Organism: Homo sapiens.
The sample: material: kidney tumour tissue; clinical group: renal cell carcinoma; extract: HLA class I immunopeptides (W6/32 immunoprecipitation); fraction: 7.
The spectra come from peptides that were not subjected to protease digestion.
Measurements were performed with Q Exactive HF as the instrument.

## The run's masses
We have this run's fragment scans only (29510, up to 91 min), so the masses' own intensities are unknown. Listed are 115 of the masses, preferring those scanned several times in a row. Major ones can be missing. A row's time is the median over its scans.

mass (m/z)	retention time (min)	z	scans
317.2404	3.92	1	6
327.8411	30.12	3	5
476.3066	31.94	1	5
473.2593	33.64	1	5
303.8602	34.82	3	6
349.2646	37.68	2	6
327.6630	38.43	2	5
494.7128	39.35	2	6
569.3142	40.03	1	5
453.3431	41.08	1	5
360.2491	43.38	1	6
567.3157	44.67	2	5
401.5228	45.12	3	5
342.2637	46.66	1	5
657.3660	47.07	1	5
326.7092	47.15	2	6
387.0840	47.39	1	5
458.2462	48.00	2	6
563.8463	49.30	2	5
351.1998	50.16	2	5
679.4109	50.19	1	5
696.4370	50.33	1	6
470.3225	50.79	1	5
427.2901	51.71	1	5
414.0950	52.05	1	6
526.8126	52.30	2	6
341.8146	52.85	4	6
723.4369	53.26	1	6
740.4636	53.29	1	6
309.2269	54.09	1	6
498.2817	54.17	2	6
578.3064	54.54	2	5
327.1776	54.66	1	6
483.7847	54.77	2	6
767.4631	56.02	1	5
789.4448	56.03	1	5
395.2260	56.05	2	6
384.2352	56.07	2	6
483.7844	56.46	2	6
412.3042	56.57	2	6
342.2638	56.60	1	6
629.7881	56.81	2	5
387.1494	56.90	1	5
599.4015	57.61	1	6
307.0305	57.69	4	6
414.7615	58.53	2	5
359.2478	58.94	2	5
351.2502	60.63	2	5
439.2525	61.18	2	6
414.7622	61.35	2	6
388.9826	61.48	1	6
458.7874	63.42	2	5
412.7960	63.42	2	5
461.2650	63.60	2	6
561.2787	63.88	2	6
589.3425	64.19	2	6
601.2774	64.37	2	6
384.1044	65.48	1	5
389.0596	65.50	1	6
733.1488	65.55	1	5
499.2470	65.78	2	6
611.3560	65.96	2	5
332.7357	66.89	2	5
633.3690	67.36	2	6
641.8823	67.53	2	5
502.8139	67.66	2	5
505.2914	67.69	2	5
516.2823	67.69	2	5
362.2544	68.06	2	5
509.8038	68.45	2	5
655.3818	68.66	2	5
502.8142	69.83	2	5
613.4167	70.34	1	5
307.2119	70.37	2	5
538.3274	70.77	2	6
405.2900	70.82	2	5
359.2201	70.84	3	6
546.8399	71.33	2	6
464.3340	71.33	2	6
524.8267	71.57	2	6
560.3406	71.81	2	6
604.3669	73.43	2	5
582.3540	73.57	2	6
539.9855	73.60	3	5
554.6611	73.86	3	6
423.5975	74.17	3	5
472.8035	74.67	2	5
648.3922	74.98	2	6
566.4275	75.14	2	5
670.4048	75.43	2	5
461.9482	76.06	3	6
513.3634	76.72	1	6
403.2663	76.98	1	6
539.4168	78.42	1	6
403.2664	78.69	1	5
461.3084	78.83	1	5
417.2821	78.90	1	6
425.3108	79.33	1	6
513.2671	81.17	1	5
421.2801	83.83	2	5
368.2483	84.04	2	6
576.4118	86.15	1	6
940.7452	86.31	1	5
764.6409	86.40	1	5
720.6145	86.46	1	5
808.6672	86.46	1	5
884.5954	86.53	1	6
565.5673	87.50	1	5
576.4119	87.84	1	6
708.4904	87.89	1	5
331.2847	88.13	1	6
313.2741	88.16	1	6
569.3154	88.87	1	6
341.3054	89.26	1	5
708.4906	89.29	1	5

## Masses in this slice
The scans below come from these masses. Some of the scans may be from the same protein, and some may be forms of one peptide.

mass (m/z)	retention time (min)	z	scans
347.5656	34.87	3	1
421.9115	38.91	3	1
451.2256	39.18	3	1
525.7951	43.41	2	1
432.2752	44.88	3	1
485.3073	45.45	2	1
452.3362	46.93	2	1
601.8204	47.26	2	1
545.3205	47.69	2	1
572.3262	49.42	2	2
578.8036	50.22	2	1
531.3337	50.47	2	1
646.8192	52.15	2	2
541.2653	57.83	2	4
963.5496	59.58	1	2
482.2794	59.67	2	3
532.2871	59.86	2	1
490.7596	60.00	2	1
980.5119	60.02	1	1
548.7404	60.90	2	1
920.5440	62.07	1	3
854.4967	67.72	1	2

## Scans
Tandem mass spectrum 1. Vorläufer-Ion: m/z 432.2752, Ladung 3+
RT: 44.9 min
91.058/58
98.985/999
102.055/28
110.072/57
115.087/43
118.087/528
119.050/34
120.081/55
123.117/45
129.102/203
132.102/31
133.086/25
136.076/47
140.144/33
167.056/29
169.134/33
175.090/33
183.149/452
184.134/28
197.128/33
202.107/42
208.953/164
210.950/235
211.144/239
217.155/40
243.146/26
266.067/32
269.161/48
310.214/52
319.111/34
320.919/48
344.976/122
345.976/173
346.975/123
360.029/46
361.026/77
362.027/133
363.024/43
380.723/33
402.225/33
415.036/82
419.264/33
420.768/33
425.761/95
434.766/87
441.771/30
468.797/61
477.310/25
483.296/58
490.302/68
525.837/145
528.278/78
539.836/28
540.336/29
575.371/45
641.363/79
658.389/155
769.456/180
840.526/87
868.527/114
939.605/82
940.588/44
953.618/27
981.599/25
Fragment ions: 118.087 is y1, 769.456 is b6, 868.527 is b7, 425.761 is b7-H2O(2+), 434.766 is b7(2+), 840.526 is a7, 641.363 is b5, 528.278 is b4, 483.296 is b8(2+), 310.214 is VPL internal, 217.155 is y2, 540.336 is b9(2+) M+1, 539.836 is b9(2+), 102.055 is immonium E
Likeliest peptide: RELELKVPLVV (prob. 99%)
From: Succinate--CoA ligase [GDP-forming] subunit beta, mitochondrial (SUCLG2, Q96I99)

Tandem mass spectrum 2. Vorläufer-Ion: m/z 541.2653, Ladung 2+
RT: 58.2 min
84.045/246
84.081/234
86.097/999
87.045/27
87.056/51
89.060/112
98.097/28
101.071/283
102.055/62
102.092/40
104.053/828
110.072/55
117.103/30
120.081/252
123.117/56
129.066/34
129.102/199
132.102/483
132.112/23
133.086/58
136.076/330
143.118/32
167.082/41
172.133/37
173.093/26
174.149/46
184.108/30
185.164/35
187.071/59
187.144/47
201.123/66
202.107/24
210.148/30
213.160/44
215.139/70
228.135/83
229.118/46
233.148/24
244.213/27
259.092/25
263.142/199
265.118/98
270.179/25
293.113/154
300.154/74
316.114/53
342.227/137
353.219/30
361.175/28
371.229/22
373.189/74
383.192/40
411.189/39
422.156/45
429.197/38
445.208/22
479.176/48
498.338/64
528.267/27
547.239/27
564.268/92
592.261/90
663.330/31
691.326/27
Fragment ions: 86.097 is immonium L/I, 104.053 is immonium M, 132.102 is y1, 136.076 is immonium Y, 101.071 is immonium Q, 84.045 is immonium E-H2O, 263.142 is y2, 293.113 is b2, 265.118 is a2, 564.268 is a5, 592.261 is b5, 228.135 is VQ internal, 300.154 is EGL internal, 373.189 is y3-H2O, 102.055 is immonium E, 187.071 is EG internal, 316.114 is EEG internal, 479.176 is b4, 422.156 is b3, 213.160 is LV internal, 429.197 is EEGL internal, 185.164 is LV-CO internal, 663.330 is a6, 691.326 is b6, 270.179 is GLV internal, 259.092 is EE internal
Likeliest peptide: YEEGLVQML (prob. 99%)
From: Tyrosine-protein phosphatase non-receptor type 3 (PTPN3, P26045)

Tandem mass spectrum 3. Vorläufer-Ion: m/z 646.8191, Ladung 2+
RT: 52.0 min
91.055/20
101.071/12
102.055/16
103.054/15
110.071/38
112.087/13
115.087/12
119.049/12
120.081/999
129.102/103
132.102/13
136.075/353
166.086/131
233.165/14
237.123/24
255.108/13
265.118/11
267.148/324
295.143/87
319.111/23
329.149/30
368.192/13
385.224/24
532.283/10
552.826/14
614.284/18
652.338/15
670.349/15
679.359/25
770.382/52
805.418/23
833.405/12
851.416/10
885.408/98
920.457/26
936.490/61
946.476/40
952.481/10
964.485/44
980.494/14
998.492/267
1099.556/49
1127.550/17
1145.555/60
Fragment ions: 120.081 is immonium F, 136.075 is immonium Y, 267.148 is a2, 998.492 is y8, 166.086 is y1, 885.408 is y7, 295.143 is b2, 936.490 is a8, 1145.555 is y9, 770.382 is y6, 1099.556 is a9, 964.485 is b8, 946.476 is b8-H2O, 329.149 is y2, 679.359 is b5, 237.123 is TY-CO internal, 614.284 is y5, 1127.550 is b9, 112.087 is immonium R-NH3, 265.118 is TY internal, 532.283 is FIDR internal
Likeliest peptide: FFIDRPSTYF (prob. 99%)
From: BTB/POZ domain-containing protein KCTD14 (KCTD14, Q9BQ13)

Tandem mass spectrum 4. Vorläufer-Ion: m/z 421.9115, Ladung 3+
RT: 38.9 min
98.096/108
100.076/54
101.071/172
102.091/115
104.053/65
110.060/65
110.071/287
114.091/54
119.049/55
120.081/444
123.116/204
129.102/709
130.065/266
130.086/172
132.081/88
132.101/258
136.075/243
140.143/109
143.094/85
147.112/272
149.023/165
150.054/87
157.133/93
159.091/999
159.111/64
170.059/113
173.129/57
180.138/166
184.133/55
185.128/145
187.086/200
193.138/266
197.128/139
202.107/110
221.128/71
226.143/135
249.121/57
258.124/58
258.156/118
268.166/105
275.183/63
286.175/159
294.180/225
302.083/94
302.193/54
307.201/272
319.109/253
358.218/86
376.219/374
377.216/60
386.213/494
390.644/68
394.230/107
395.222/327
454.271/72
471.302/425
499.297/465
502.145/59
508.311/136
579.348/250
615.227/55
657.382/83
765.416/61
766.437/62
Fragment ions: 159.091 is immonium W, 129.102 is y1-H2O, 386.213 is b3, 499.297 is b4, 120.081 is immonium F, 471.302 is a4, 147.112 is y1, 579.348 is y5, 294.180 is y2, 130.086 is y1-NH3, 101.071 is immonium Q, 286.175 is ALT internal, 508.311 is y4, 258.156 is b2, 268.166 is ALT-H2O internal, 358.218 is a3, 377.216 is y3-H2O
Likeliest peptide: RTQLWALTFK (prob. 99%)
From: Mediator of RNA polymerase II transcription subunit 23 (MED23, Q9ULK4)

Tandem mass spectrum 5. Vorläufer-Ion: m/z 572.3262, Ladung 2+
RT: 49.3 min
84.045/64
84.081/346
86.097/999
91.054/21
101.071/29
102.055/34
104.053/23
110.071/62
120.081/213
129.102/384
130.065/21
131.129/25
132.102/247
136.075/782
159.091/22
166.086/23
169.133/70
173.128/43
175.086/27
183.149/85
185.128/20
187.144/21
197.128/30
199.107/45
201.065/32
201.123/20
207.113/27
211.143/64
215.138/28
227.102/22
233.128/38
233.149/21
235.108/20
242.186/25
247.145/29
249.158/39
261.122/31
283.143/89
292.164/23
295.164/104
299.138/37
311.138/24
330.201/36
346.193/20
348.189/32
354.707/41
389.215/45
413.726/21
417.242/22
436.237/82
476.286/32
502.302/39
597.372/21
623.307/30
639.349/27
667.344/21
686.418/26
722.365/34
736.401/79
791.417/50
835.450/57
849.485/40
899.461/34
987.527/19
Fragment ions: 86.097 is immonium L/I, 136.075 is immonium Y, 84.081 is immonium K-NH3, 132.102 is y1, 295.164 is y2, 183.149 is a2, 736.401 is PYKIAY internal, 211.143 is b2, 389.215 is PYK internal, 849.485 is b7, 502.302 is b4, 233.128 is PY-CO internal, 348.189 is IAY internal, 476.286 is YKIA internal, 261.122 is PY internal, 207.113 is AY-CO internal, 686.418 is b6, 242.186 is KI internal, 292.164 is YK internal, 597.372 is b5-H2O, 235.108 is AY internal, 185.128 is IA internal
Likeliest peptide: LPYKIAYYI (prob. 95%)
From: Intermembrane lipid transfer protein VPS13A (VPS13A, Q96RL7)

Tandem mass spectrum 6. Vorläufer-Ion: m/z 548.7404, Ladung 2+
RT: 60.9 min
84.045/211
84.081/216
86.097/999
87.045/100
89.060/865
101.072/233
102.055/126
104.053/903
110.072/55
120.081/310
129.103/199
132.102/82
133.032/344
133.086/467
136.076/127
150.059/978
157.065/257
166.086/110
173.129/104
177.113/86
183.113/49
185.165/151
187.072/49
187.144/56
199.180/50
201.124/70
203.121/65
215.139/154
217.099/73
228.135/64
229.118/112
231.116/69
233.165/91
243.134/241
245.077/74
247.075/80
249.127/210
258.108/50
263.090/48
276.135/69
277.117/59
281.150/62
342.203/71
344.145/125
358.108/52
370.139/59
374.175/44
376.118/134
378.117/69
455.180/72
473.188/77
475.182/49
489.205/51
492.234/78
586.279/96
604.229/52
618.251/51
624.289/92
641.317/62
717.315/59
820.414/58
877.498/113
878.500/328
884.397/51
Fragment ions: 86.097 is immonium L/I, 150.059 is y1, 104.053 is immonium M, 243.134 is b2, 84.045 is immonium E-H2O, 249.127 is y2, 215.139 is a2, 376.118 is EDM internal, 102.055 is immonium E, 344.145 is VED internal, 473.188 is EVED internal, 342.203 is b3, 231.116 is y2-H2O, 378.117 is DMM internal, 717.315 is b6, 358.108 is EDM-H2O internal
Likeliest peptide: IEVEDMMVM (prob. 99%)
From: Smoothelin-like protein 2 (SMTNL2, Q2TAL5)

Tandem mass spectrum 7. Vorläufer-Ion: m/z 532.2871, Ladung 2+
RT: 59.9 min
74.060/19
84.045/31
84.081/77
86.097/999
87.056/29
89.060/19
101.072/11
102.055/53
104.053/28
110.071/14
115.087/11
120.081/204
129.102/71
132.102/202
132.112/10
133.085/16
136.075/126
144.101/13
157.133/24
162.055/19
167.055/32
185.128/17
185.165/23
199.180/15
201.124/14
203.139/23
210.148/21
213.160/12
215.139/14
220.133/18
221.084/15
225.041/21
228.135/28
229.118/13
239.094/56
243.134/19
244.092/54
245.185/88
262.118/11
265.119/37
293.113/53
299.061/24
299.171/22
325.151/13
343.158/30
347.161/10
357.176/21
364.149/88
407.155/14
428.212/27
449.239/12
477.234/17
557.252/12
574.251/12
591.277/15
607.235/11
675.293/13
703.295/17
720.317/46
Fragment ions: 86.097 is immonium L/I, 132.102 is y1, 136.075 is immonium Y, 245.185 is y2, 364.149 is b3, 244.092 is NE internal, 293.113 is b2, 102.055 is immonium E, 720.317 is b6, 265.119 is a2, 84.045 is immonium E-H2O, 343.158 is NEV internal, 87.056 is immonium N, 228.135 is LN internal, 428.212 is EALN internal, 157.133 is AL-CO internal, 185.165 is VL-CO internal, 299.171 is ALN internal, 357.176 is LNE internal, 703.295 is b6-NH3, 185.128 is AL internal, 477.234 is b4, 591.277 is b5, 201.124 is EV-CO internal, 229.118 is EV internal, 325.151 is NEV-H2O internal, 213.160 is VL internal, 574.251 is b5-NH3, 449.239 is a4
Likeliest peptide: YEALNEVLL (prob. 99%)
From: Brefeldin A-inhibited guanine nucleotide-exchange protein 2 (ARFGEF2, Q9Y6D5)

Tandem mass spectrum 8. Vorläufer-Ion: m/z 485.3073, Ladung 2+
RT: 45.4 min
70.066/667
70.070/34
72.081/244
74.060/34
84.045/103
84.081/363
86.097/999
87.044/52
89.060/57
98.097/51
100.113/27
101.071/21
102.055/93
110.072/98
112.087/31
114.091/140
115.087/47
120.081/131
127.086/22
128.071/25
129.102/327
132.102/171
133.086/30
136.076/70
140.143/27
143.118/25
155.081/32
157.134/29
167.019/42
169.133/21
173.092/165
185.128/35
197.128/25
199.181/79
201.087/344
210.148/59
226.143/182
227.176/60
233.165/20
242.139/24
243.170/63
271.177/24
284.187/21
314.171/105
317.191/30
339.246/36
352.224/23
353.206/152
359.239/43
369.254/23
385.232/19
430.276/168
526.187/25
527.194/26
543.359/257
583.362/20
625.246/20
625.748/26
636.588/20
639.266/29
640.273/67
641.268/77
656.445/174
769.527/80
Fragment ions: 86.097 is immonium L/I, 201.087 is b2, 543.359 is y5, 656.445 is y6, 132.102 is y1, 430.276 is y4, 173.092 is a2, 114.091 is y1-H2O, 314.171 is b3, 84.045 is immonium E-H2O, 102.055 is immonium E, 769.527 is y7, 359.239 is y3, 112.087 is immonium R-NH3, 271.177 is y2-NH3
Likeliest peptide: AELLLAARL (prob. 99%)
From: Tetraspanin-10 (TSPAN10, Q9H1Z9)

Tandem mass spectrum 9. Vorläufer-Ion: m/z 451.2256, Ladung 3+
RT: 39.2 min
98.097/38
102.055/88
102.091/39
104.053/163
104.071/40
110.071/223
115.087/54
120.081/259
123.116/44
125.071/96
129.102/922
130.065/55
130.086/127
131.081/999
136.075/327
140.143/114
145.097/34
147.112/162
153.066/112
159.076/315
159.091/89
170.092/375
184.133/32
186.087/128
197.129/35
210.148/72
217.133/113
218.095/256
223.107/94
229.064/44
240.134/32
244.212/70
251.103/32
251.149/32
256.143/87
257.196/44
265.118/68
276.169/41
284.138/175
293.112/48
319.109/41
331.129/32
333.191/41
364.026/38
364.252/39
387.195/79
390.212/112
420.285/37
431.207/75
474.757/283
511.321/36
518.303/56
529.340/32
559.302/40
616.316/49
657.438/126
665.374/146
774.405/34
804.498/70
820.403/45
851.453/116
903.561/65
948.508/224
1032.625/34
Fragment ions: 131.081 is a2, 129.102 is y1-H2O, 159.076 is b2, 474.757 is y7(2+), 120.081 is immonium F, 948.508 is y7, 104.053 is immonium M, 147.112 is y1, 665.374 is y5, 130.086 is y1-NH3, 851.453 is y6, 390.212 is y3, 159.091 is immonium W, 431.207 is PWF internal, 518.303 is y4, 333.191 is y2, 559.302 is PWFK internal
Likeliest peptide: SANMPWFKGWK (prob. 99%)
From: Elongation factor 1-alpha 1 (EEF1A1, P68104) (or a close relative)

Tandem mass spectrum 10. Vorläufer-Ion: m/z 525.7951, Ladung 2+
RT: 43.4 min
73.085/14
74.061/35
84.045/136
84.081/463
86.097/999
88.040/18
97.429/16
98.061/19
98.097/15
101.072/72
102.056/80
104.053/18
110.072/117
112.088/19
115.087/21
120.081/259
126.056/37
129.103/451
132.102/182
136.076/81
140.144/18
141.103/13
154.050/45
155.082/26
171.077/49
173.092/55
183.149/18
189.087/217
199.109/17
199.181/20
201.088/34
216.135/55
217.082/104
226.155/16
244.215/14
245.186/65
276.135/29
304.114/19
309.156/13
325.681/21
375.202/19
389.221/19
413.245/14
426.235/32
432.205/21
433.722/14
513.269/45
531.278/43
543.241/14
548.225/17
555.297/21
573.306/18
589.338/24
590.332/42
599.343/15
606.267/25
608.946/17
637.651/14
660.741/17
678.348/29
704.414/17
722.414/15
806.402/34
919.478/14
Fragment ions: 86.097 is immonium L/I, 84.081 is immonium K-NH3, 120.081 is immonium F, 189.087 is a2, 132.102 is y1, 84.045 is immonium E-H2O, 217.082 is b2, 102.056 is immonium E, 101.072 is immonium Q, 245.186 is y2, 216.135 is SK internal, 513.269 is b5-H2O, 531.278 is b5, 806.402 is b7, 276.135 is FQ internal, 678.348 is b6, 432.205 is b4, 389.221 is FQL internal, 304.114 is b3, 375.202 is VFQ internal
Likeliest peptide: SESKVFQLL (prob. 99%)
From: FYVE, RhoGEF and PH domain-containing protein 6 (FGD6, Q6ZV73)

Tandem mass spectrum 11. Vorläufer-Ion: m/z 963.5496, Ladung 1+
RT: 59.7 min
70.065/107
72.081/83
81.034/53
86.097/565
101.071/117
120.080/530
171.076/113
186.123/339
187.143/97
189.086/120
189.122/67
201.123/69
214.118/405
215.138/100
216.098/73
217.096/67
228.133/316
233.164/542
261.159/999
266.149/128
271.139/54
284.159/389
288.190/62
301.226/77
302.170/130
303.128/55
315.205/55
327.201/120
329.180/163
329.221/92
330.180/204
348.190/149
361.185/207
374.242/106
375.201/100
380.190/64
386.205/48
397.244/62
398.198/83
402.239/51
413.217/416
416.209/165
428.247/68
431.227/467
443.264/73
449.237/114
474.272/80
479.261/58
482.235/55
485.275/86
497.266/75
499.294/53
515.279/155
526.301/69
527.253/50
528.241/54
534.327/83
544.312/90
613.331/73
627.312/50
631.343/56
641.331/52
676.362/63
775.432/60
Fragment ions: 261.159 is b2, 86.097 is immonium L/I, 233.164 is a2, 120.080 is immonium F, 431.227 is b4-H2O, 284.159 is LST-H2O internal, 416.209 is STIN internal, 329.180 is TIN internal, 348.190 is b3, 302.170 is LST internal, 327.201 is INV internal, 449.237 is b4, 544.312 is b5-H2O, 72.081 is immonium V, 428.247 is TINV internal, 189.122 is y2, 676.362 is b6, 288.190 is y3, 775.432 is b7, 271.139 is NVG internal
Likeliest peptide: FLSTINVGL (prob. 99%)
From: Acidic leucine-rich nuclear phosphoprotein 32 family member A (ANP32A, P39687)

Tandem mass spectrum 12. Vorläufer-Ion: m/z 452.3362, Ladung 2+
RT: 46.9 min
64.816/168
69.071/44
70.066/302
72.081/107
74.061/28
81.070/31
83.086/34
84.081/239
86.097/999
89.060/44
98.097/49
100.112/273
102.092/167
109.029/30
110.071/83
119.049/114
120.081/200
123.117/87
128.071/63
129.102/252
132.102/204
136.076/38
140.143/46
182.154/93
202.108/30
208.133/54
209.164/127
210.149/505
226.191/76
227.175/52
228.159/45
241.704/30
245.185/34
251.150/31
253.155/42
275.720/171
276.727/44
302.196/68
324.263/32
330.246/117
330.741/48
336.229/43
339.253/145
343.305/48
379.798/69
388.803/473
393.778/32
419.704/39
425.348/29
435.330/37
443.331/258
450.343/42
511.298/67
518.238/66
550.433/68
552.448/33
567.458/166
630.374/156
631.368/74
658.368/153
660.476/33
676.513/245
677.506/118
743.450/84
Fragment ions: none made
Likeliest peptide: unassigned

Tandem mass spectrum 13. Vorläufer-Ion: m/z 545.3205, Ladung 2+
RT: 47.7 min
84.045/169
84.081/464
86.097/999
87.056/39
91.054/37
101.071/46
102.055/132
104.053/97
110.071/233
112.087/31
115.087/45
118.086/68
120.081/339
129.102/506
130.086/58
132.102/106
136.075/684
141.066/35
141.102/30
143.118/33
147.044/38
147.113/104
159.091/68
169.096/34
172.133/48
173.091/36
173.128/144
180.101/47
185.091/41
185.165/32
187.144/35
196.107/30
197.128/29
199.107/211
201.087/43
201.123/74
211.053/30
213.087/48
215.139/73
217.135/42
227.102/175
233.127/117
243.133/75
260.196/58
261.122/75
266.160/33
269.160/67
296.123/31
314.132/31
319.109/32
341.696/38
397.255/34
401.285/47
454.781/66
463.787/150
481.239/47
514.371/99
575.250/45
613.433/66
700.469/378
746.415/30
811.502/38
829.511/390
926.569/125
Fragment ions: 86.097 is immonium L/I, 136.075 is immonium Y, 829.511 is y7, 700.469 is y6, 199.107 is PE-CO internal, 227.102 is PE internal, 84.045 is immonium E-H2O, 463.787 is y8(2+), 102.055 is immonium E, 926.569 is y8, 233.127 is a2, 132.102 is y1, 514.371 is y4, 261.122 is b2, 613.433 is y5, 454.781 is y8-H2O(2+), 401.285 is y3, 811.502 is y7-H2O, 296.123 is PES-H2O internal, 314.132 is PES internal, 112.087 is immonium R-NH3
Likeliest peptide: YPESVIRLI (prob. 99%)
From: Protein mono-ADP-ribosyltransferase TIPARP (TIPARP, Q7Z3E1)

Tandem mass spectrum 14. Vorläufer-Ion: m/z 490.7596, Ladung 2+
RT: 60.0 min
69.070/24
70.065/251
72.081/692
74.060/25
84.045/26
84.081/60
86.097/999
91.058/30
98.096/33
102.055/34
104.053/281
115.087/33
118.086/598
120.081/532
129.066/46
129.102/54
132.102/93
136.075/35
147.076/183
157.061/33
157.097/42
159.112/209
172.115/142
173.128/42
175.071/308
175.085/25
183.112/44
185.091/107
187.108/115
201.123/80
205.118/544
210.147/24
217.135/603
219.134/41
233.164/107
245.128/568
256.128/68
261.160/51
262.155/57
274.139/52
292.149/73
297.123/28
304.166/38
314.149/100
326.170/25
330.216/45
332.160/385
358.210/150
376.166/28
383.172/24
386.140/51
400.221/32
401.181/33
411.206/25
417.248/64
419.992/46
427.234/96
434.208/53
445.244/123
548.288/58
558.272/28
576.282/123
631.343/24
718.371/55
Fragment ions: 86.097 is immonium L/I, 72.081 is immonium V, 217.135 is a2, 118.086 is y1, 245.128 is b2, 205.118 is y2, 120.081 is immonium F, 332.160 is b3, 175.071 is SS internal, 104.053 is immonium M, 70.065 is immonium P, 147.076 is SS-CO internal, 358.210 is PFI internal, 445.244 is LSPF internal, 576.282 is b5, 187.108 is y2-H2O, 233.164 is FI-CO internal, 185.091 is SP internal, 314.149 is b3-H2O, 201.123 is LS internal, 292.149 is y3, 548.288 is a5, 718.371 is y7-H2O, 274.139 is y3-H2O, 261.160 is FI internal, 183.112 is LS-H2O internal, 157.097 is SP-CO internal, 173.128 is LS-CO internal, 304.166 is a3, 157.061 is SS-H2O internal, 558.272 is b5-H2O, 411.206 is b4-H2O, 631.343 is y6-H2O
Likeliest peptide: MLSPFISSV (prob. 99%)
From: BRISC and BRCA1-A complex member 2 (BABAM2, Q9NXR7)

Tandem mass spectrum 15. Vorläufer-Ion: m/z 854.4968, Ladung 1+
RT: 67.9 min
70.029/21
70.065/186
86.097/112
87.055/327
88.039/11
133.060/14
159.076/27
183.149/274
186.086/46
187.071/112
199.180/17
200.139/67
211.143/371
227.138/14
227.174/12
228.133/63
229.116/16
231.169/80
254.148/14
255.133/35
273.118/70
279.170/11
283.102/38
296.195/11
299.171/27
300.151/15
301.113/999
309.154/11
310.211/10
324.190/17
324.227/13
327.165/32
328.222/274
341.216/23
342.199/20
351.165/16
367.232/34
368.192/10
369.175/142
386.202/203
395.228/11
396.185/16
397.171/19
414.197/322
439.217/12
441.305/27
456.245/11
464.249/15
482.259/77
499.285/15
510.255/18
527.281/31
Fragment ions: 301.113 is b3, 211.143 is LP internal, 87.055 is immonium N, 414.197 is b4, 328.222 is y3, 183.149 is LP-CO internal, 386.202 is a4, 70.065 is immonium P, 86.097 is immonium L/I, 187.071 is b2, 231.169 is y2, 273.118 is a3, 200.139 is NL-CO internal, 228.133 is NL internal, 186.086 is AN internal, 527.281 is b5, 299.171 is ANL internal, 159.076 is a2, 441.305 is y4, 341.216 is NLL internal, 397.171 is b4-NH3, 510.255 is b5-NH3, 199.180 is LL-CO internal, 396.185 is b4-H2O, 499.285 is a5, 324.227 is LLP internal, 227.174 is LL internal, 88.039 is a1, 310.211 is y3-H2O
Likeliest peptide: DANLLPLV (prob. 99%)
From: TELO2-interacting protein 1 homolog (TTI1, O43156)

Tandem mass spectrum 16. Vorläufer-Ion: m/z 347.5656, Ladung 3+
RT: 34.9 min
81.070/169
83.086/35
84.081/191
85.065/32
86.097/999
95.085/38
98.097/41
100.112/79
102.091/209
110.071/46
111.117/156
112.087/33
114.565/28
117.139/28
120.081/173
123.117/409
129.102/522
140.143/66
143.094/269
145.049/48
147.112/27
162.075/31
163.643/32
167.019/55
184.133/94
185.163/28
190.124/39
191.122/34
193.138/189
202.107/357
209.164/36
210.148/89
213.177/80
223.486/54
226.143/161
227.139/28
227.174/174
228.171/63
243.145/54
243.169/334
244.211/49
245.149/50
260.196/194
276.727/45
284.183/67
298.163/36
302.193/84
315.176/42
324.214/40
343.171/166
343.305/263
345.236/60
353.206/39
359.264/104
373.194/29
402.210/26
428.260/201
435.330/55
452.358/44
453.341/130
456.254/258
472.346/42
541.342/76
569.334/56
Fragment ions: 86.097 is immonium L/I, 243.169 is y2-NH3, 456.254 is b4, 428.260 is a4, 260.196 is y2, 84.081 is immonium K-NH3, 343.171 is b3, 359.264 is y3, 541.342 is a5, 569.334 is b5, 472.346 is y4, 315.176 is a3, 112.087 is immonium R-NH3
Likeliest peptide: REGLLIVKL (prob. 98%)
From: Zinc finger protein 263 (ZNF263, O14978)

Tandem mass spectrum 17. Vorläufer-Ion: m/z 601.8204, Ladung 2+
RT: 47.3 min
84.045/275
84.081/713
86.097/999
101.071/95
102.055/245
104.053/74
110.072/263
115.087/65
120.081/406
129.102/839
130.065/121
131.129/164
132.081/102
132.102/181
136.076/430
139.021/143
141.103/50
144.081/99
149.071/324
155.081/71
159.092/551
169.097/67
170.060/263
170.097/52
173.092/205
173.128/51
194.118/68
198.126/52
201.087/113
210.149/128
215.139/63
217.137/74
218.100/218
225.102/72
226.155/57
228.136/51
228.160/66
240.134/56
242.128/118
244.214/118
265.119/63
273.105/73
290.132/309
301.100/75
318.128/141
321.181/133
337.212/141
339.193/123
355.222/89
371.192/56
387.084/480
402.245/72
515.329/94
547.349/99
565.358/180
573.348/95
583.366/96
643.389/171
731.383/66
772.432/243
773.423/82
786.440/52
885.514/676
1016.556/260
Fragment ions: 86.097 is immonium L/I, 885.514 is y7, 159.092 is immonium W, 290.132 is a2, 84.045 is immonium E-H2O, 1016.556 is y8, 102.055 is immonium E, 772.432 is y6, 643.389 is y5, 318.128 is b2, 101.071 is immonium Q, 515.329 is y4, 104.053 is immonium M, 402.245 is y3, 371.192 is LEQ internal, 228.136 is y2-H2O
Likeliest peptide: WMLEQLRQV (prob. 99%)
From: Syntaxin-binding protein 6 (STXBP6, Q8NFX7)

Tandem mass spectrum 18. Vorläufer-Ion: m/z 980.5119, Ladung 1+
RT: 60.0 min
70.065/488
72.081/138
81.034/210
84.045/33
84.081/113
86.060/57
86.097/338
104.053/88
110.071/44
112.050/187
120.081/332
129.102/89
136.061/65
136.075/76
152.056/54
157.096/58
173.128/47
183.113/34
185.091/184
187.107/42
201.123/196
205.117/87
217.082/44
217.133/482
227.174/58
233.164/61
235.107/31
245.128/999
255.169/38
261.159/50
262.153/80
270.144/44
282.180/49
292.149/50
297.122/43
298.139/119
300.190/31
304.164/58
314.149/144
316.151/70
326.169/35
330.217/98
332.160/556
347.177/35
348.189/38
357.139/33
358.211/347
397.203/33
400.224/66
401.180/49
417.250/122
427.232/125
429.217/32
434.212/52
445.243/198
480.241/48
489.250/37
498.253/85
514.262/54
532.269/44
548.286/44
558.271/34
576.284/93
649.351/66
Same neutral mass as scan 14, at another charge and at about the same time. The peaks in common include that scan's b2, b3, b5, y2 and y3.
Fragment ions: 245.128 is b2, 332.160 is b3, 70.065 is immonium P, 217.133 is a2, 358.211 is PFI internal, 86.097 is immonium L/I, 120.081 is immonium F, 445.243 is LSPF internal, 201.123 is LS internal, 185.091 is SP internal, 72.081 is immonium V, 576.284 is b5, 104.053 is immonium M, 205.117 is y2, 649.351 is y6, 233.164 is FI-CO internal, 157.096 is SP-CO internal, 304.164 is a3, 261.159 is FI internal, 292.149 is y3, 173.128 is LS-CO internal, 548.286 is a5, 187.107 is y2-H2O, 348.189 is FIS internal, 558.271 is b5-H2O, 183.113 is LS-H2O internal, 429.217 is b4
Likeliest peptide: MLSPFISSV (prob. 99%)
From: BRISC and BRCA1-A complex member 2 (BABAM2, Q9NXR7)

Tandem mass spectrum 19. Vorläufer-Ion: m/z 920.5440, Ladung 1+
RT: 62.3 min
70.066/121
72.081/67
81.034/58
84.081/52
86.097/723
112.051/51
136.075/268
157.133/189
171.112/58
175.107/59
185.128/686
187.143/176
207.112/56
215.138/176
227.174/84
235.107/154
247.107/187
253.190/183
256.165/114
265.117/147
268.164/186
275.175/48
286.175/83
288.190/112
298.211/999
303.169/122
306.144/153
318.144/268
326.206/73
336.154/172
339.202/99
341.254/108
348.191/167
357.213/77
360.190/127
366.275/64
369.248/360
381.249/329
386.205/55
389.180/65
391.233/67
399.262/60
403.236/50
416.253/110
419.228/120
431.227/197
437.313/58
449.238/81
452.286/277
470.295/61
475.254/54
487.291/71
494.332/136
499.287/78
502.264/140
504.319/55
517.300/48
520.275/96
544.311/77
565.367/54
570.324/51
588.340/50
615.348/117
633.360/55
Fragment ions: 298.211 is b3, 86.097 is immonium L/I, 185.128 is b2, 369.248 is b4, 136.075 is immonium Y, 318.144 is AYT-H2O internal, 157.133 is a2, 336.154 is AYT internal, 348.191 is LAY internal, 615.348 is b6-H2O, 288.190 is y3, 341.254 is a4, 449.238 is LAYT internal, 72.081 is immonium V, 175.107 is y2, 633.360 is b6
Likeliest peptide: ALLAYTLGV (prob. 90%)
From: Elongation factor 1-alpha 1 (EEF1A1, P68104) (or a close relative)

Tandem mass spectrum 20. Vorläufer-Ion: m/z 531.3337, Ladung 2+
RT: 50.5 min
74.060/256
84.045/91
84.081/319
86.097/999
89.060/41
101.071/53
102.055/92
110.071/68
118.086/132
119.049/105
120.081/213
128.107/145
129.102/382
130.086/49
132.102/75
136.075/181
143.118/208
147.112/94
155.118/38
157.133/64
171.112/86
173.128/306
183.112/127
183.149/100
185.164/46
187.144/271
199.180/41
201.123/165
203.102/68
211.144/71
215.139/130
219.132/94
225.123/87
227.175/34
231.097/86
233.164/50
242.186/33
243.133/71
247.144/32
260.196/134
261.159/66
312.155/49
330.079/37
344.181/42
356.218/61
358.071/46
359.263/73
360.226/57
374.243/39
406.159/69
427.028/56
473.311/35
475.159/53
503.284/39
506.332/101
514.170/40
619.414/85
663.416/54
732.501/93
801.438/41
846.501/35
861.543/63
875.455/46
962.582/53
Fragment ions: 86.097 is immonium L/I, 129.102 is y1-H2O, 84.081 is immonium K-NH3, 173.128 is a2, 74.060 is immonium T, 120.081 is immonium F, 201.123 is b2, 260.196 is y2, 183.112 is b2-H2O, 506.332 is y4, 147.112 is y1, 732.501 is y6, 102.055 is immonium E, 84.045 is immonium E-H2O, 619.414 is y5, 359.263 is y3, 861.543 is y7, 356.218 is EII internal, 360.226 is IFV internal, 962.582 is y8, 312.155 is b3-H2O, 130.086 is y1-NH3, 344.181 is TEI internal, 374.243 is IIF internal, 503.284 is EIIF internal, 473.311 is IIFV internal, 242.186 is y2-H2O
Likeliest peptide: VTEIIFVLK (prob. 99%)
From: Protein MON2 homolog (MON2, Q7Z3U7)

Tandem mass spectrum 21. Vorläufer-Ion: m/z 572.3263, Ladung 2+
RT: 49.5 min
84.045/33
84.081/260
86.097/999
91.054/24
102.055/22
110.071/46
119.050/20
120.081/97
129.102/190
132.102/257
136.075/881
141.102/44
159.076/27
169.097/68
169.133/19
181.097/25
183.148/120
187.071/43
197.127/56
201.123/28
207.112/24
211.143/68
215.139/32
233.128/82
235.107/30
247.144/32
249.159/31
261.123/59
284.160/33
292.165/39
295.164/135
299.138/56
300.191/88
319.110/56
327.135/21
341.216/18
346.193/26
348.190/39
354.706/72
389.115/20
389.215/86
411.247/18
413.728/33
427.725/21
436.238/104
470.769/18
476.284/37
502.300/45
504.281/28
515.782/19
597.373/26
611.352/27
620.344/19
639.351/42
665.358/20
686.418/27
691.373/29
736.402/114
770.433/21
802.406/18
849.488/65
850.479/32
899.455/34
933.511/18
The same precursor as scan 5 and at about the same time. The peaks in common include that scan's b2, b4, b6, b7, y1 and y2.
Fragment ions: 86.097 is immonium L/I, 136.075 is immonium Y, 84.081 is immonium K-NH3, 132.102 is y1, 295.164 is y2, 183.148 is a2, 736.402 is PYKIAY internal, 389.215 is PYK internal, 233.128 is PY-CO internal, 211.143 is b2, 849.488 is b7, 261.123 is PY internal, 299.138 is YY-CO internal, 502.300 is b4, 292.165 is YK internal, 348.190 is IAY internal, 476.284 is YKIA internal, 235.107 is AY internal, 686.418 is b6, 597.373 is b5-H2O, 207.112 is AY-CO internal, 770.433 is y6, 327.135 is YY internal, 515.782 is y8(2+), 933.511 is y7
Likeliest peptide: LPYKIAYYI (prob. 99%)
From: Intermembrane lipid transfer protein VPS13A (VPS13A, Q96RL7)

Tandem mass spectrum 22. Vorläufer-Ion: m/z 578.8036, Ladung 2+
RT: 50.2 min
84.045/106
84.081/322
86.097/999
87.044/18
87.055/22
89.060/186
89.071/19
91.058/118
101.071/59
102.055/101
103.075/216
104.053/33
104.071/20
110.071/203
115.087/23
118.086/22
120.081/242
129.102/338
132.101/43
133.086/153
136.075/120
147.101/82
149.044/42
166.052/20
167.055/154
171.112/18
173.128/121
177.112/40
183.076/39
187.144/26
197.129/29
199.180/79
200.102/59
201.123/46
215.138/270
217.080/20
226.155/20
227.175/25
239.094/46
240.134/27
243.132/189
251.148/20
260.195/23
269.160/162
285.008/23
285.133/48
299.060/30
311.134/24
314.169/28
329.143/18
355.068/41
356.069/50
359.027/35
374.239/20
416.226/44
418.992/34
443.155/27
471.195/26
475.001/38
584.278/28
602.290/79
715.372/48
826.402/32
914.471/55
Fragment ions: 86.097 is immonium L/I, 215.138 is a2, 120.081 is immonium F, 110.071 is immonium H, 243.132 is b2, 269.160 is y2, 84.045 is immonium E-H2O, 102.055 is immonium E, 602.290 is y5, 101.071 is immonium Q, 200.102 is AQ internal, 914.471 is y8, 285.133 is FH internal, 715.372 is y6, 416.226 is y3, 132.101 is y1, 826.402 is y7-NH3, 584.278 is y5-H2O, 314.169 is b3, 471.195 is GEFH internal, 311.134 is EAQ-H2O internal, 251.148 is y2-H2O, 329.143 is EAQ internal, 171.112 is LG internal
Likeliest peptide: LEAQLGEFHL (prob. 99%)
From: Rho family-interacting cell polarization regulator 1 (RIPOR1, Q6ZS17)

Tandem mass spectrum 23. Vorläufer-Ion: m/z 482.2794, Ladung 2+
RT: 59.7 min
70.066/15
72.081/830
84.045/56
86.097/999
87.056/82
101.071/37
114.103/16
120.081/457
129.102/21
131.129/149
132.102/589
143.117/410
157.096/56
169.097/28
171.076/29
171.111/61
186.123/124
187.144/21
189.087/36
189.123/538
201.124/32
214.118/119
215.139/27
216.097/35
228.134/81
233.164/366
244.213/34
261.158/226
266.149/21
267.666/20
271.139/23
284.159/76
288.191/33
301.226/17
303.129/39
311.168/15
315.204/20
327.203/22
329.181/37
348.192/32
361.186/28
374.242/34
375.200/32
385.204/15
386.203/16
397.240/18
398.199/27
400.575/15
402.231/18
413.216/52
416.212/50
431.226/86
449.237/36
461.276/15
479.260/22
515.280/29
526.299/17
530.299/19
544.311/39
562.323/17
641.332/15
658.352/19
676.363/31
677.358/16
The same neutral mass as scan 11, at another charge and at about the same time. The peaks in common include scan 11's b2, b3, b4, b6, y2 and y3.
Fragment ions: 86.097 is immonium L/I, 72.081 is immonium V, 132.102 is y1, 189.123 is y2, 120.081 is immonium F, 233.164 is a2, 261.158 is b2, 186.123 is NV-CO internal, 214.118 is NV internal, 431.226 is b4-H2O, 87.056 is immonium N, 228.134 is IN internal, 171.111 is y2-H2O, 157.096 is VG internal, 416.212 is STIN internal, 544.311 is b5-H2O, 329.181 is TIN internal, 449.237 is b4, 189.087 is ST internal, 288.191 is y3, 201.124 is LS internal, 348.192 is b3, 676.363 is b6, 171.076 is ST-H2O internal, 215.139 is TI internal, 271.139 is NVG internal, 327.203 is INV internal, 129.102 is VG-CO internal, 187.144 is TI-CO internal, 658.352 is b6-H2O, 402.231 is y4, 562.323 is b5, 311.168 is TIN-H2O internal, 385.204 is y4-NH3
Likeliest peptide: FLSTINVGL (prob. 99%)
From: Acidic leucine-rich nuclear phosphoprotein 32 family member A (ANP32A, P39687)

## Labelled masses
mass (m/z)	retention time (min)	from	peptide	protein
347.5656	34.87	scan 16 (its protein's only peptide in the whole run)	REGLLIVKL	ZNF263 (rests on one peptide)
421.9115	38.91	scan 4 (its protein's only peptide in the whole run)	RTQLWALTFK	MED23 (rests on one peptide)
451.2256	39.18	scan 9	SANMPWFKGWK	EEF1A1 (or a close relative)
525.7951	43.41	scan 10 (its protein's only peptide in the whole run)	SESKVFQLL	FGD6 (rests on one peptide)
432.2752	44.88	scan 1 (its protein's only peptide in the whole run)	RELELKVPLVV	SUCLG2 (rests on one peptide)
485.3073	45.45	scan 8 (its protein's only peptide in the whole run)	AELLLAARL	TSPAN10 (rests on one peptide)
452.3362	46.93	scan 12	unassigned	-
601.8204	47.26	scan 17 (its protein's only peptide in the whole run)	WMLEQLRQV	STXBP6 (rests on one peptide)
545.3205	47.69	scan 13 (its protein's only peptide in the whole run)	YPESVIRLI	TIPARP (rests on one peptide)
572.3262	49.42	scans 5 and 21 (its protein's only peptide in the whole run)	LPYKIAYYI	VPS13A (rests on one peptide)
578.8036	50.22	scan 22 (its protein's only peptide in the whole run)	LEAQLGEFHL	RIPOR1 (rests on one peptide)
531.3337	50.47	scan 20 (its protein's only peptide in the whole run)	VTEIIFVLK	MON2 (rests on one peptide)
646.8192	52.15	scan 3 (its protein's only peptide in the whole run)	FFIDRPSTYF	KCTD14 (rests on one peptide)
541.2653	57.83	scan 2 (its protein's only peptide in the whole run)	YEEGLVQML	PTPN3 (rests on one peptide)
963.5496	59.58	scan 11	FLSTINVGL	ANP32A
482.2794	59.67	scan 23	FLSTINVGL	ANP32A
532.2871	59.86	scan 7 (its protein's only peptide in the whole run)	YEALNEVLL	ARFGEF2 (rests on one peptide)
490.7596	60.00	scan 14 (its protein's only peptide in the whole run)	MLSPFISSV	BABAM2 (rests on one peptide)
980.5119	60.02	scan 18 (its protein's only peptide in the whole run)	MLSPFISSV	BABAM2 (rests on one peptide)
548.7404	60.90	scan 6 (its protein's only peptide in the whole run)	IEVEDMMVM	SMTNL2 (rests on one peptide)
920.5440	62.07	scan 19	ALLAYTLGV	EEF1A1 (or a close relative)
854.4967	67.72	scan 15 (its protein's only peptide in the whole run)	DANLLPLV	TTI1 (rests on one peptide)

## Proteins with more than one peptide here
- Scans 9 and 19: 2 peptides of Elongation factor 1-alpha 1 (EEF1A1, P68104). These scans cover residues 137-145 and 205-215 of its 462 residues. Each could also come from a close relative.